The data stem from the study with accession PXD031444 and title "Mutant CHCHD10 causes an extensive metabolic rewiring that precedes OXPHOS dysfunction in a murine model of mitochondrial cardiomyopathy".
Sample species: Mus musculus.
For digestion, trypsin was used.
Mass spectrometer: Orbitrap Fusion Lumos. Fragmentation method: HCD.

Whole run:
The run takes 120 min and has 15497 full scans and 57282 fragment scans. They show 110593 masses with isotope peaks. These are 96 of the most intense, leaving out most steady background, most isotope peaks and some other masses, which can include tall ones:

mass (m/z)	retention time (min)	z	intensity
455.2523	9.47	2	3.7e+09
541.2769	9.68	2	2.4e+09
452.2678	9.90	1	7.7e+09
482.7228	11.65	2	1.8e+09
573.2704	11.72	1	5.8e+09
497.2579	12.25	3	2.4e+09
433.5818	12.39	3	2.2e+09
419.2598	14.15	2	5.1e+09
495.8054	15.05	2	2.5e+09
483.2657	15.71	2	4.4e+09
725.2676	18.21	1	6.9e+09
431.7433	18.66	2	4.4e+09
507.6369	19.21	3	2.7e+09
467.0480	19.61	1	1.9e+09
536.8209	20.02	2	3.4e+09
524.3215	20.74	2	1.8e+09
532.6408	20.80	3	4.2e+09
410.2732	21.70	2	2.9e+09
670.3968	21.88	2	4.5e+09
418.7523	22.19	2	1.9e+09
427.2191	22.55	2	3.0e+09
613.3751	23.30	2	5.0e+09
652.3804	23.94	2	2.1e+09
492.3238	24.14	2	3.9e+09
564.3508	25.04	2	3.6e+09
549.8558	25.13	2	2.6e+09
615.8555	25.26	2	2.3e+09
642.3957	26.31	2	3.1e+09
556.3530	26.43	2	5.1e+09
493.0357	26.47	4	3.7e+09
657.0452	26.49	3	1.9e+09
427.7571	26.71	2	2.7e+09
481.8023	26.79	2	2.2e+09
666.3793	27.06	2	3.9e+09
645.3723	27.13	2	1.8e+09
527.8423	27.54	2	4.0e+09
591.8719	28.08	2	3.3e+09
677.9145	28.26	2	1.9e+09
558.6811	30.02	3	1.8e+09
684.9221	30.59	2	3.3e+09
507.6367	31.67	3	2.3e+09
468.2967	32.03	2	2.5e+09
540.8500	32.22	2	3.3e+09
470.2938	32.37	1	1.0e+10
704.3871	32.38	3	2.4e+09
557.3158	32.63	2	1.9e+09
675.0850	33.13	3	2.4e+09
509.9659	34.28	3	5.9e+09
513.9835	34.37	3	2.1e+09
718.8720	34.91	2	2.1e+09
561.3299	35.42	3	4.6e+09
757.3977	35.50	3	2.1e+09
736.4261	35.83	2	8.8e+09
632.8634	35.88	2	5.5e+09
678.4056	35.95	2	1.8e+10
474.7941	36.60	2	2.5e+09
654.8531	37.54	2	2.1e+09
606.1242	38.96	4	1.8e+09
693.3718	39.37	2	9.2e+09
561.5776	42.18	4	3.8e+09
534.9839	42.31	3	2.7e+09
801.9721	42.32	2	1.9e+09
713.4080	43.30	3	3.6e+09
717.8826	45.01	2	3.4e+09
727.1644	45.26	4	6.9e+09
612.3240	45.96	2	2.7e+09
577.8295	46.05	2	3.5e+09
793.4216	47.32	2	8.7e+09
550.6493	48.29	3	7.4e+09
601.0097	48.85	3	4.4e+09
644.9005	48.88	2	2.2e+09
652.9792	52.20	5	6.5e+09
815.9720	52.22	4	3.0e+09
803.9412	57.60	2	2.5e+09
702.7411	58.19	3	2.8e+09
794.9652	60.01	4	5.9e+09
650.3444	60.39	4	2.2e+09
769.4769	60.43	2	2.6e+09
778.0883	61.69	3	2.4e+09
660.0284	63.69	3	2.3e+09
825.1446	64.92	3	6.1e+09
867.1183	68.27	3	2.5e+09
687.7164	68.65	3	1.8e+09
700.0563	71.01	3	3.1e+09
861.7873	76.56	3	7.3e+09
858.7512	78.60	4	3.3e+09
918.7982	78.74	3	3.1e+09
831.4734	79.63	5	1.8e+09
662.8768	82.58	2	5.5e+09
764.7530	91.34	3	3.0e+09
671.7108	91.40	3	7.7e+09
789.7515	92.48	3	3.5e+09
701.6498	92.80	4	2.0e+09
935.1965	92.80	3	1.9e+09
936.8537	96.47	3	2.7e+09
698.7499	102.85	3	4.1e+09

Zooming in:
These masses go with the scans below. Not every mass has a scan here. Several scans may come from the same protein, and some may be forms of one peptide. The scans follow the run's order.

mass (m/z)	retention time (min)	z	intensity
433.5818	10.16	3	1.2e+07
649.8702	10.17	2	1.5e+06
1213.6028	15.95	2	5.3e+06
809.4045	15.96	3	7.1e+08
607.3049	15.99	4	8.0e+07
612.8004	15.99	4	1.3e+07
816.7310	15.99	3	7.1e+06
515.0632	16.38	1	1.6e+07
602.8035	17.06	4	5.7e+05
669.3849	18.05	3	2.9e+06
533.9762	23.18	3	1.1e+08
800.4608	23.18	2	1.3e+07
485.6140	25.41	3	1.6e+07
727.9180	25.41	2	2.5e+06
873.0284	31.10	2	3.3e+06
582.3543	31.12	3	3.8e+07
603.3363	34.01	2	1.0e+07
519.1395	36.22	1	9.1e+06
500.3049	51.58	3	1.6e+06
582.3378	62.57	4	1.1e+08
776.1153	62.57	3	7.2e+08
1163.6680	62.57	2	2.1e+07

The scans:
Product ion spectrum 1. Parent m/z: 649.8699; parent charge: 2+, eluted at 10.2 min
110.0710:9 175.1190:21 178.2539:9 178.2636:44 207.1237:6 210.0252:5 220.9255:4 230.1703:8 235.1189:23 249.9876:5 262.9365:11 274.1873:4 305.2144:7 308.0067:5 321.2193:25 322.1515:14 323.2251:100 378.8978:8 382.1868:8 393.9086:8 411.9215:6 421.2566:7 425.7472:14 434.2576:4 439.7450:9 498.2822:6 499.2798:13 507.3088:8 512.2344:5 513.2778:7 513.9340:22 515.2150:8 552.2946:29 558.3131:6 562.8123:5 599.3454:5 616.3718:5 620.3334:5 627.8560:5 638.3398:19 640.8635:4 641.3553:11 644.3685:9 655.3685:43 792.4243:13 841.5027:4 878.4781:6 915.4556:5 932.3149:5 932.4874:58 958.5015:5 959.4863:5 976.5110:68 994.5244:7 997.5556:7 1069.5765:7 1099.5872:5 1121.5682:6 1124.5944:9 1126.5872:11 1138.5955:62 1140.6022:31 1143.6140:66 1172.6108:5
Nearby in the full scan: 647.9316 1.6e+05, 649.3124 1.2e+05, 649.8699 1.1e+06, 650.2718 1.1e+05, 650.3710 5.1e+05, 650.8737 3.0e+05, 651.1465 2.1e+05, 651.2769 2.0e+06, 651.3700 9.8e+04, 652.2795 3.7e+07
Ions assigned:
- 175.1190: y1
- 274.1873: y2
- 421.2566: y3
- 558.3131: y4
- 655.3685: y5
- 792.4243: y6
- 507.3088: b2
- 644.3685: b3
- 878.4781: b5
- 439.7450: b5^2
- 513.2778: b6^2
- 562.8123: b7^2
- 638.3398: y5-NH3
- 616.3718: a3
- 640.8635: prec-H2O^2
- 641.3553: prec-NH3^2
- 110.0710: immonium H
- 305.2144: tag ion
First choice: (+304.21)-TTHPHFVR
Estimated confidence: confident
Alternatives: none close
Protein: Myosin-6 (Myh6, Q02566) (or a close relative)

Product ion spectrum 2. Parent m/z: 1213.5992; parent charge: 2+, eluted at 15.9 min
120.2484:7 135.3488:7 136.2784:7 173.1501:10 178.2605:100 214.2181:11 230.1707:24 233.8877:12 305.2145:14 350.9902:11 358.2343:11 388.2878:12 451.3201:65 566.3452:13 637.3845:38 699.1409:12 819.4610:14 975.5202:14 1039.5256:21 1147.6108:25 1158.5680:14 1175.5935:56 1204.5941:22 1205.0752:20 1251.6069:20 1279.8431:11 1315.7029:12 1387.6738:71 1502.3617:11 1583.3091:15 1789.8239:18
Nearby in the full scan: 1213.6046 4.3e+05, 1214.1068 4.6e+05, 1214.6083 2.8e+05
Ions assigned:
- 451.3201: y1
- 566.3452: y2
- 637.3845: y3
- 1039.5256: y7
- 1251.6069: y9
- 975.5202: b5
- 1175.5935: b7
- 1387.6738: b9
- 1789.8239: b13
- 1158.5680: b7-NH3
- 1147.6108: a7
- 1204.5941: prec-H2O^2
- 1205.0752: prec-NH3^2
- 305.2145: tag ion
First choice: (+304.21)-QREEQAEPDGTEDADK(+304.21)
Estimated confidence: probable
Alternatives: none close
Protein: Myosin-6 (Myh6, Q02566)

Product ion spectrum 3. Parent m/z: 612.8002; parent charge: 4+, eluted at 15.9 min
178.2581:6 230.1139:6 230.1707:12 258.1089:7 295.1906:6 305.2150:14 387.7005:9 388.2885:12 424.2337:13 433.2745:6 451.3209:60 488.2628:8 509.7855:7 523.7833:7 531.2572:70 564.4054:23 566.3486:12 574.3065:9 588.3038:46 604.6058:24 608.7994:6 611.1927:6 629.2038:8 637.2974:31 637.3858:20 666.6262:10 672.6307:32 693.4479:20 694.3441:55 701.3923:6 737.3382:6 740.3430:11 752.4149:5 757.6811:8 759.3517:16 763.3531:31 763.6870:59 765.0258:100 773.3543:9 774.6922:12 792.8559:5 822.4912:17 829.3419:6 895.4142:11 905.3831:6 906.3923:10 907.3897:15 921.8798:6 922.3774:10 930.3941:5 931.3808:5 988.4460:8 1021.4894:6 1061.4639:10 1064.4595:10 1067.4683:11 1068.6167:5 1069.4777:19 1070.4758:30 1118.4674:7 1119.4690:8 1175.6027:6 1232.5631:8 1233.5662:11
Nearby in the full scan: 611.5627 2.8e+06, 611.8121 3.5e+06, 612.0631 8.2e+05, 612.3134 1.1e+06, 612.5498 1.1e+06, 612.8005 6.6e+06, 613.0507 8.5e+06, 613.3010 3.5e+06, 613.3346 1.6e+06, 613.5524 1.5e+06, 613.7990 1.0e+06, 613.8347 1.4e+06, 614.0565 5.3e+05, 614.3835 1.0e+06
Compared with scan 2, this peptide measures about 21.99 Da heavier. Recurring here: scan 2's b7, y1, y2 and y3.
Ions assigned:
- 451.3209: y1
- 566.3486: y2
- 637.3858: y3
- 387.7005: y4^2
- 531.2572: y7^2
- 637.2974: y9^2
- 737.3382: y11^2
- 433.2745: b1
- 295.1906: b2^2
- 424.2337: b4^2
- 488.2628: b5^2
- 523.7833: b6^2
- 1175.6027: b7
- 588.3038: b7^2
- 694.3441: b9^2
- 792.8559: y12-NH3^2
- 701.3923: b3-NH3
- 230.1139: EQ-CO internal
- 258.1089: EQ internal
- 305.2150: tag ion
First choice: (+304.21)-QREEQAEPDGTEDADK(+304.21) + a sodium ion in place of a proton (+21.982 Da) (site open)
Estimated confidence: probable
Alternatives: none close
Protein: Myosin-6 (Myh6, Q02566)

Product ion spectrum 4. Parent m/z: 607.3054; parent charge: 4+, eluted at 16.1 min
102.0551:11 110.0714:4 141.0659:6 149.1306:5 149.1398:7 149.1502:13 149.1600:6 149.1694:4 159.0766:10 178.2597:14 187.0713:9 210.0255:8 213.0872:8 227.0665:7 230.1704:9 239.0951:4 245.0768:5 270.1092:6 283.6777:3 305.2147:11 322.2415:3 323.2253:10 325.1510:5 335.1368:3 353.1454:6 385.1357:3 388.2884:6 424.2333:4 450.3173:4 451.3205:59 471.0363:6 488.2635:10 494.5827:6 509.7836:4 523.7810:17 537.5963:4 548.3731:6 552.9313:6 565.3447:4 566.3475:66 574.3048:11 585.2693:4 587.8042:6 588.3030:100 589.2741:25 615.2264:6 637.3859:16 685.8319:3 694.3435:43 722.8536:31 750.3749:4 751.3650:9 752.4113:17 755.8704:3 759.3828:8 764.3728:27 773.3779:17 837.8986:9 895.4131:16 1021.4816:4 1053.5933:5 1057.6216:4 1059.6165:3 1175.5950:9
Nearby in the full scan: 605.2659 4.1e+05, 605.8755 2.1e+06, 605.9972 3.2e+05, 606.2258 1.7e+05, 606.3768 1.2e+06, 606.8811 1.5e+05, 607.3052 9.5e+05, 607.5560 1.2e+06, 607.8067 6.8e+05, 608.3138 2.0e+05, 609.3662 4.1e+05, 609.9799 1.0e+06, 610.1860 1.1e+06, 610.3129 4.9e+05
Same neutral mass as scan 2, in a different charge state and at about the same time. Shared peaks include scan 2's b7, y1, y2 and y3.
Ions assigned:
- 451.3205: y1
- 566.3475: y2
- 283.6777: y2^2
- 637.3859: y3
- 752.4113: y4
- 424.2333: b4^2
- 488.2635: b5^2
- 523.7810: b6^2
- 1175.5950: b7
- 588.3030: b7^2
- 694.3435: b9^2
- 722.8536: b10^2
- 773.3779: b11^2
- 837.8986: b12^2
- 895.4131: b13^2
- 685.8319: b9-NH3^2
- 764.3728: b11-H2O^2
- 141.0659: GT-H2O internal
- 159.0766: GT internal
- 187.0713: DA internal
- 213.0872: PD internal
- 227.0665: ED-H2O internal
- 245.0768: ED internal
- 270.1092: PDG internal
- 615.2264: PDGTED internal
- 102.0551: immonium E
- 305.2147: tag ion
First choice: (+304.21)-QREEQAEPDGTEDADK(+304.21)
Estimated confidence: confident
Alternatives: none close
Protein: Myosin-6 (Myh6, Q02566)

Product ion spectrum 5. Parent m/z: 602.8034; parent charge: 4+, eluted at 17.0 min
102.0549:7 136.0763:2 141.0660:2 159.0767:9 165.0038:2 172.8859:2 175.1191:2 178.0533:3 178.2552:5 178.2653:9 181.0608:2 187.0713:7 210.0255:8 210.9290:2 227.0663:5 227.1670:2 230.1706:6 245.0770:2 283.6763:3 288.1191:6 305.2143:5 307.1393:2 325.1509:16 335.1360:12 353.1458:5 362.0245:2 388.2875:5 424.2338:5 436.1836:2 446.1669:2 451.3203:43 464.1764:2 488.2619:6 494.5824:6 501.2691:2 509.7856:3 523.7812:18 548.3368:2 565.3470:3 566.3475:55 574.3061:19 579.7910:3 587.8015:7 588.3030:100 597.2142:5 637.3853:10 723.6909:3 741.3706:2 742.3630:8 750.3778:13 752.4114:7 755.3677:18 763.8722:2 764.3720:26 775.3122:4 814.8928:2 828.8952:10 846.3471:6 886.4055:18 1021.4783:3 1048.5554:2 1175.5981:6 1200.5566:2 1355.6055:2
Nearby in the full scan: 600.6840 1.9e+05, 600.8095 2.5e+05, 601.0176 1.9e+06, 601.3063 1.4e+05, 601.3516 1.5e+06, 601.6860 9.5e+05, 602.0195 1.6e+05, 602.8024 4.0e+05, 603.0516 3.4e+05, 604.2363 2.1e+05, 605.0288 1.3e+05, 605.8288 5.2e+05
Ions assigned:
- 451.3203: y1
- 566.3475: y2
- 283.6763: y2^2
- 637.3853: y3
- 752.4114: y4
- 424.2338: b4^2
- 488.2619: b5^2
- 523.7812: b6^2
- 1175.5981: b7
- 588.3030: b7^2
- 764.3720: b11^2
- 828.8952: b12^2
- 886.4055: b13^2
- 548.3368: y2-H2O
- 579.7910: b7-NH3^2
- 755.3677: b11-H2O^2
- 141.0660: GT-H2O internal
- 159.0767: GT internal
- 187.0713: DA internal
- 227.0663: ED-H2O internal
- 245.0770: ED internal
- 288.1191: GTE internal
- 353.1458: PD(-18.01)GT internal
- 597.2142: PD(-18.01)GTED internal
- 102.0549: immonium E
- 305.2143: tag ion
First choice: (+304.21)-QREEQAEPD(-18.01)GTEDADK(+304.21)
Estimated confidence: possible
Alternatives: (+304.21)-QREEQAEPDGT(-18.01)EDADK(+304.21) [possible]
Protein: Myosin-6 (Myh6, Q02566)

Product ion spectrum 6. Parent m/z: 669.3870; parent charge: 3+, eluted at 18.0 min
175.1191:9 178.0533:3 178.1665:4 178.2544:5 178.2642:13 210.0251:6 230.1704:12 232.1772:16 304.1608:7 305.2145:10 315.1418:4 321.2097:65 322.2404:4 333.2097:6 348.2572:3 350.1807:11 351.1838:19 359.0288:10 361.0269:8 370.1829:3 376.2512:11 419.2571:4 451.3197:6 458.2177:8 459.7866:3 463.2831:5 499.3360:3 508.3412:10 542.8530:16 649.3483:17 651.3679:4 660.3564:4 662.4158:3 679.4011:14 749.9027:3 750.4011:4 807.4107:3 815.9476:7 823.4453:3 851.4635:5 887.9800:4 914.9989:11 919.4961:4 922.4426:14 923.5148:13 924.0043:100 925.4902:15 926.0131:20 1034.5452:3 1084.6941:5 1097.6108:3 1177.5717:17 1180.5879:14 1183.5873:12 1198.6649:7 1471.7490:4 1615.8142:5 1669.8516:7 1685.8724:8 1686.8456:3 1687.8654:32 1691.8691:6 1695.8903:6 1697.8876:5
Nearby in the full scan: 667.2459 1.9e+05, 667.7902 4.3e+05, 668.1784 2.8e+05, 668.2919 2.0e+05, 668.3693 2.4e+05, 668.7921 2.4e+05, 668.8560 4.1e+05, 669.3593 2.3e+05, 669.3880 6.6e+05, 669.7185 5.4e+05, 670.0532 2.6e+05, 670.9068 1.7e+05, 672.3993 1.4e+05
Ions assigned:
- 451.3197: y1
- 508.3412: y2
- 499.3360: y4^2
- 1084.6941: y5
- 542.8530: y5^2
- 679.4011: y8^2
- 815.9476: y11^2
- 376.2512: b1
- 463.2831: b2
- 649.3483: b4
- 750.4011: b5
- 807.4107: b6
- 922.4426: b7
- 749.9027: b10^2
- 348.2572: a1
- 305.2145: tag ion
First choice: (+304.21)-ASADTGDSGK(+304.21)GK(+304.21)
Estimated confidence: confident
Alternatives: none close
Protein: Myosin-6 (Myh6, Q02566)

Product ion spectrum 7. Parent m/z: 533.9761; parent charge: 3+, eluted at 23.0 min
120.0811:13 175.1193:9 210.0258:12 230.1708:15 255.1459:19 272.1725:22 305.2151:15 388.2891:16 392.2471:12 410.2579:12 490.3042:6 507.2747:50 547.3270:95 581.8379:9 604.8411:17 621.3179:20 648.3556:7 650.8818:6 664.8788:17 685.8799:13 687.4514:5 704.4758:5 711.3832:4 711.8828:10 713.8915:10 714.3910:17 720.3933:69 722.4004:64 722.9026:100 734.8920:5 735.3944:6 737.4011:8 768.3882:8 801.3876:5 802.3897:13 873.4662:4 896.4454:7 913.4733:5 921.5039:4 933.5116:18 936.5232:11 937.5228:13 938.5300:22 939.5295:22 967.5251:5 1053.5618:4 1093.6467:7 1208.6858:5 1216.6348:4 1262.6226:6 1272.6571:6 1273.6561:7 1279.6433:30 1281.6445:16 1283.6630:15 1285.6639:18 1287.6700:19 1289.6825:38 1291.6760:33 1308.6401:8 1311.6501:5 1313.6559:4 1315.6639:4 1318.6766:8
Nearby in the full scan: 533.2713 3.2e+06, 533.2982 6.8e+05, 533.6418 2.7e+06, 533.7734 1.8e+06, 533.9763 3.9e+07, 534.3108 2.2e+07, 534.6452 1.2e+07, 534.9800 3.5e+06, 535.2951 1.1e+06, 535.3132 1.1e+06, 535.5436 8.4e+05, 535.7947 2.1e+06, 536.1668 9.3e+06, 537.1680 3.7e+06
Ions assigned:
- 175.1193: y1
- 272.1725: y2
- 704.4758: y3
- 490.3042: y5^2
- 1093.6467: y6
- 547.3270: y6^2
- 604.8411: y7^2
- 392.2471: b1
- 507.2747: b2
- 621.3179: b3
- 768.3882: b4
- 896.4454: b5
- 664.8788: b6^2
- 255.1459: y2-NH3
- 687.4514: y3-NH3
- 120.0811: immonium F
- 305.2151: tag ion
First choice: (+304.21)-SN(+0.98)NFQK(+304.21)PR
Estimated confidence: confident
Alternatives: none close
Protein: Myosin-6 (Myh6, Q02566) (or a close relative)

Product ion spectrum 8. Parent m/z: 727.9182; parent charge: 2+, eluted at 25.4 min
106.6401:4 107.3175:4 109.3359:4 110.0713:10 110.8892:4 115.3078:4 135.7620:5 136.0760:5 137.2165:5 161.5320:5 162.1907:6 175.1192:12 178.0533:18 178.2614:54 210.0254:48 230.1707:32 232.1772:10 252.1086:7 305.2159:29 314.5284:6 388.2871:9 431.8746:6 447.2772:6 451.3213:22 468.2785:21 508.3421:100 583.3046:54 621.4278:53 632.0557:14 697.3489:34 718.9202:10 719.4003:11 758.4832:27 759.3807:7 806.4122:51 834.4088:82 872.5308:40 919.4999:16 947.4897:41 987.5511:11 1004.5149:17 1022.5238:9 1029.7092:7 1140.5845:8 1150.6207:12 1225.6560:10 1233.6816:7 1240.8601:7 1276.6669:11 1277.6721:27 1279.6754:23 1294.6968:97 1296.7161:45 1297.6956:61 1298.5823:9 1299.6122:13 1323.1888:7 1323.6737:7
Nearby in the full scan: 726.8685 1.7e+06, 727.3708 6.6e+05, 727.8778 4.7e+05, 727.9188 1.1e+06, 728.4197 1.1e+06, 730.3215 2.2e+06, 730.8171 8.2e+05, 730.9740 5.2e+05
Ions assigned:
- 451.3213: y1
- 508.3421: y2
- 621.4278: y3
- 758.4832: y4
- 872.5308: y5
- 987.5511: y6
- 468.2785: b1
- 583.3046: b2
- 697.3489: b3
- 834.4088: b4
- 947.4897: b5
- 1004.5149: b6
- 806.4122: a4
- 919.4999: a5
- 719.4003: prec-NH3^2
- 252.1086: NH internal
- 110.0713: immonium H
- 136.0760: immonium Y
- 305.2159: tag ion
First choice: (+304.21)-YDNHLGK(+304.21)
Estimated confidence: confident
Alternatives: none close
Protein: Myosin-6 (Myh6, Q02566) (or a close relative)

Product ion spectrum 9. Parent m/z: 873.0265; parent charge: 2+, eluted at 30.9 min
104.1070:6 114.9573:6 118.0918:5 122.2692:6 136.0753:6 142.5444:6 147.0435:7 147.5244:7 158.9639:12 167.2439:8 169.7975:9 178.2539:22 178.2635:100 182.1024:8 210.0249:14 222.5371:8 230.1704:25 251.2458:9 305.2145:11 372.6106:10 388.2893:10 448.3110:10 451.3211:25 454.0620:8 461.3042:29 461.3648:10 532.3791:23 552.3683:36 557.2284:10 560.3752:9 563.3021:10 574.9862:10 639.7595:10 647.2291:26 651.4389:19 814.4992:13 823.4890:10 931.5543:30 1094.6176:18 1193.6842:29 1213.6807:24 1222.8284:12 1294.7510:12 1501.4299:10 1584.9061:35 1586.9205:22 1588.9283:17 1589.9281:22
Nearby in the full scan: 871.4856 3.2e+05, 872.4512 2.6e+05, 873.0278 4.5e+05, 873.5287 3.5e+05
Ions assigned:
- 451.3211: y1
- 552.3683: y2
- 651.4389: y3
- 814.4992: y4
- 1213.6807: y8
- 823.4890: y9^2
- 532.3791: b2
- 931.5543: b6
- 1094.6176: b7
- 1193.6842: b8
- 136.0753: immonium Y
- 305.2145: tag ion
First choice: VK(+304.21)VGNEYVTK(+304.21)
Estimated confidence: confident
Alternatives: none close
Protein: Myosin-6 (Myh6, Q02566) (or a close relative)

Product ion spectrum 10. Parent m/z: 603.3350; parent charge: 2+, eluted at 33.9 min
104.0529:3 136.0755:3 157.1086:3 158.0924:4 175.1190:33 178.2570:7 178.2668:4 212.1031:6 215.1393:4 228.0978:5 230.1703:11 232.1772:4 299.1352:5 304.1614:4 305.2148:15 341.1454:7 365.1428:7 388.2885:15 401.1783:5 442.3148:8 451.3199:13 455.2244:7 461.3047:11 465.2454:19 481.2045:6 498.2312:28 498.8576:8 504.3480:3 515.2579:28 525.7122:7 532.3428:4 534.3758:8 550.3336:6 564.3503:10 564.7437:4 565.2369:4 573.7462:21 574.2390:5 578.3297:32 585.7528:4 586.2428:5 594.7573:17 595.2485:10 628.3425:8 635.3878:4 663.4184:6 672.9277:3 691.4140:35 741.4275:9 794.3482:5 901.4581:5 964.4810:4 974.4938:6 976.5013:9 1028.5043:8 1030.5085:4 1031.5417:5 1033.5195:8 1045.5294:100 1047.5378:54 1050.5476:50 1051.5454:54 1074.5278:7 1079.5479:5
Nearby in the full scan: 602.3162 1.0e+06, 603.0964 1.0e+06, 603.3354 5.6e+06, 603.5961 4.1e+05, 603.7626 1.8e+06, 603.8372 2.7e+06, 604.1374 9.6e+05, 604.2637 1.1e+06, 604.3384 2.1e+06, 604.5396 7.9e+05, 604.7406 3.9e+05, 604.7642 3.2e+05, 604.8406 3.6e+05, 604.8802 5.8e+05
Ions assigned:
- 175.1190: y1
- 304.1614: y2
- 515.2579: y4
- 628.3425: y5
- 741.4275: y6
- 465.2454: b1
- 578.3297: b2
- 691.4140: b3
- 157.1086: y1-H2O
- 158.0924: y1-NH3
- 401.1783: y3-NH3
- 498.2312: y4-NH3
- 550.3336: a2
- 663.4184: a3
- 341.1454: PNE internal
- 305.2148: tag ion
First choice: (+304.21)-C(+57.02)IIPNER
Estimated confidence: confident
Alternatives: none close
Protein: Myosin-6 (Myh6, Q02566)

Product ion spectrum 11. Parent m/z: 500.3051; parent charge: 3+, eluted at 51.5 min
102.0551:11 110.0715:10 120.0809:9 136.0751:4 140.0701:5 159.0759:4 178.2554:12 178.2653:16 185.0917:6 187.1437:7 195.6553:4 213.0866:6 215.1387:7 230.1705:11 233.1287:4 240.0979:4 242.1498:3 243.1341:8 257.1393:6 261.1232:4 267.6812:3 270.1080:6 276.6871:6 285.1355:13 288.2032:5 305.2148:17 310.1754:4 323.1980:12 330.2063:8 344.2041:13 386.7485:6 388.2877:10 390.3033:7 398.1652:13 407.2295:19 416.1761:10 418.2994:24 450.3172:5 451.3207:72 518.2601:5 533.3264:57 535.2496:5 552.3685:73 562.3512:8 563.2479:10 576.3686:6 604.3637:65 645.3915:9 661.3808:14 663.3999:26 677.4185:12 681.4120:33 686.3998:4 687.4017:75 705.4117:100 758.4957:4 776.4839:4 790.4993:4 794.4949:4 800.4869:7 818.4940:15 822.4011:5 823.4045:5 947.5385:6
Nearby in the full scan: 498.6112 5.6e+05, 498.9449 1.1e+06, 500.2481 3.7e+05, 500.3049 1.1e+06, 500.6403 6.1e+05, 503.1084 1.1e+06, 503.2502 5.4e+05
Ions assigned:
- 451.3207: y1
- 552.3685: y2
- 276.6871: y2^2
- 681.4120: y3
- 794.4949: y4
- 418.2994: b1
- 533.3264: b2
- 604.3637: b3
- 705.4117: b4
- 818.4940: b5
- 947.5385: b6
- 267.6812: y2-H2O^2
- 663.3999: y3-H2O
- 776.4839: y4-H2O
- 687.4017: b4-H2O
- 800.4869: b5-H2O
- 390.3033: a1
- 576.3686: a3
- 677.4185: a4
- 790.4993: a5
- 187.1437: TL-CO internal
- 215.1387: TL internal
- 243.1341: LE internal
- 102.0551: immonium E
- 305.2148: tag ion
First choice: (+304.21)-IN(+0.98)ATLETK(+304.21)
Estimated confidence: confident
Alternatives: none close
Protein: Myosin-6 (Myh6, Q02566) (or a close relative)

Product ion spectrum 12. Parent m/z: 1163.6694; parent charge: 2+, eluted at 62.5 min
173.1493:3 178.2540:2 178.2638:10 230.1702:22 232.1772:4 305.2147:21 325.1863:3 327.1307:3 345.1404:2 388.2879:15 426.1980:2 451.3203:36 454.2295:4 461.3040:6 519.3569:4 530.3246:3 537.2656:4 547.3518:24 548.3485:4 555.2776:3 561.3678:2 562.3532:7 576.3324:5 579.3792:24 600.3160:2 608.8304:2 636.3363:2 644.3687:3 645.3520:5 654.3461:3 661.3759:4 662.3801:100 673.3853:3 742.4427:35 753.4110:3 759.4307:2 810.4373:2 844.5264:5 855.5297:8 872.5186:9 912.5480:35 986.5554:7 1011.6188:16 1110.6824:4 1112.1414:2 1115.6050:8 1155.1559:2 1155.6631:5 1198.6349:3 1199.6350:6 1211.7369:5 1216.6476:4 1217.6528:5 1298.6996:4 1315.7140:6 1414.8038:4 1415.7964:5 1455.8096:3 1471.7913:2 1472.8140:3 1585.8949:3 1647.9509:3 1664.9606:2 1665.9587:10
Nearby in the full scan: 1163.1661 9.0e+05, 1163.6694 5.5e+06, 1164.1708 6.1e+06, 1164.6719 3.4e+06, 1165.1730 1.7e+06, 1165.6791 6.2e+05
Ions assigned:
- 451.3203: y1
- 579.3792: y2
- 742.4427: y3
- 855.5297: y4
- 912.5480: y5
- 1011.6188: y6
- 1110.6824: y7
- 1211.7369: y8
- 1664.9606: y12
- 547.3518: b2
- 662.3801: b3
- 759.4307: b4
- 872.5186: b5
- 986.5554: b6
- 1115.6050: b7
- 1216.6476: b8
- 608.8304: b8^2
- 1315.7140: b9
- 1414.8038: b10
- 1471.7913: b11
- 561.3678: y2-H2O
- 562.3532: y2-NH3
- 1647.9509: y12-NH3
- 530.3246: b2-NH3
- 644.3687: b3-H2O
- 645.3520: b3-NH3
- 1198.6349: b8-H2O
- 1199.6350: b8-NH3
- 600.3160: b8-NH3^2
- 1298.6996: b9-NH3
- 519.3569: a2
- 844.5264: a5
- 1155.1559: prec-NH3^2
- 325.1863: PLN internal
- 327.1307: NET-H2O internal
- 345.1404: NET internal
- 454.2295: PLNE internal
- 555.2776: PLNET internal
- 654.3461: PLNETV internal
- 305.2147: tag ion
- 1155.6631: prec-NH3^2 13C
- 1217.6528: b8 13C
- 1415.7964: b10 13C
First choice: NK(+304.21)DPLNETVVGLYQK(+304.21)
Estimated confidence: confident
Alternatives: none close
Protein: Myosin-6 (Myh6, Q02566) (or a close relative)

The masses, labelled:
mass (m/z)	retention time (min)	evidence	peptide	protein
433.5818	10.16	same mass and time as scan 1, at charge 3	(+304.21)-TTHPHFVR	Myh6 (or a close relative)
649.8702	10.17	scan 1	(+304.21)-TTHPHFVR	Myh6 (or a close relative)
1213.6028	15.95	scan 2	(+304.21)-QREEQAEPDGTEDADK(+304.21)	Myh6
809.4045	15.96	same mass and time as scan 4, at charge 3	(+304.21)-QREEQAEPDGTEDADK(+304.21)	Myh6
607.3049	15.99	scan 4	(+304.21)-QREEQAEPDGTEDADK(+304.21)	Myh6
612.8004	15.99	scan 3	(+304.21)-QREEQAEPDGTEDADK(+304.21) and a sodium ion in place of a proton (+21.982 Da), position not fixed by the fragments	Myh6
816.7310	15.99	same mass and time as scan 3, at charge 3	(+304.21)-QREEQAEPDGTEDADK(+304.21) and a sodium ion in place of a proton (+21.982 Da), position not fixed by the fragments	Myh6
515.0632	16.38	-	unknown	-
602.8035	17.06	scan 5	(+304.21)-QREEQAEPD(-18.01)GTEDADK(+304.21) (site uncertain)	Myh6
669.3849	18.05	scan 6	(+304.21)-ASADTGDSGK(+304.21)GK(+304.21)	Myh6
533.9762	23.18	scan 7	(+304.21)-SN(+0.98)NFQK(+304.21)PR	Myh6 (or a close relative)
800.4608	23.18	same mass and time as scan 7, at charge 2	(+304.21)-SN(+0.98)NFQK(+304.21)PR	Myh6 (or a close relative)
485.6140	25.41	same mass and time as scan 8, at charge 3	(+304.21)-YDNHLGK(+304.21)	Myh6 (or a close relative)
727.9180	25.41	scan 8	(+304.21)-YDNHLGK(+304.21)	Myh6 (or a close relative)
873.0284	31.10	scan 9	VK(+304.21)VGNEYVTK(+304.21)	Myh6 (or a close relative)
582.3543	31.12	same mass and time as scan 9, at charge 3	VK(+304.21)VGNEYVTK(+304.21)	Myh6 (or a close relative)
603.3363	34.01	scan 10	(+304.21)-C(+57.02)IIPNER	Myh6
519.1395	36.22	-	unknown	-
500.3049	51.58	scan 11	(+304.21)-IN(+0.98)ATLETK(+304.21)	Myh6 (or a close relative)
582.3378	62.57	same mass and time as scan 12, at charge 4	NK(+304.21)DPLNETVVGLYQK(+304.21)	Myh6 (or a close relative)
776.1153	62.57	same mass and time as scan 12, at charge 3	NK(+304.21)DPLNETVVGLYQK(+304.21)	Myh6 (or a close relative)
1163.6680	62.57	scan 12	NK(+304.21)DPLNETVVGLYQK(+304.21)	Myh6 (or a close relative)

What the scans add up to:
- Scans 1, 2, 3, 4, 5, 6, 7, 8, 9, 10, 11 and 12: 9 peptides of Myosin-6 (Myh6, Q02566). These scans cover residues 369-384, 405-414, 444-451, 554-568, 598-612, 626-637 and 666-680 of its 1938 residues. 6 of the peptides could also come from a close relative.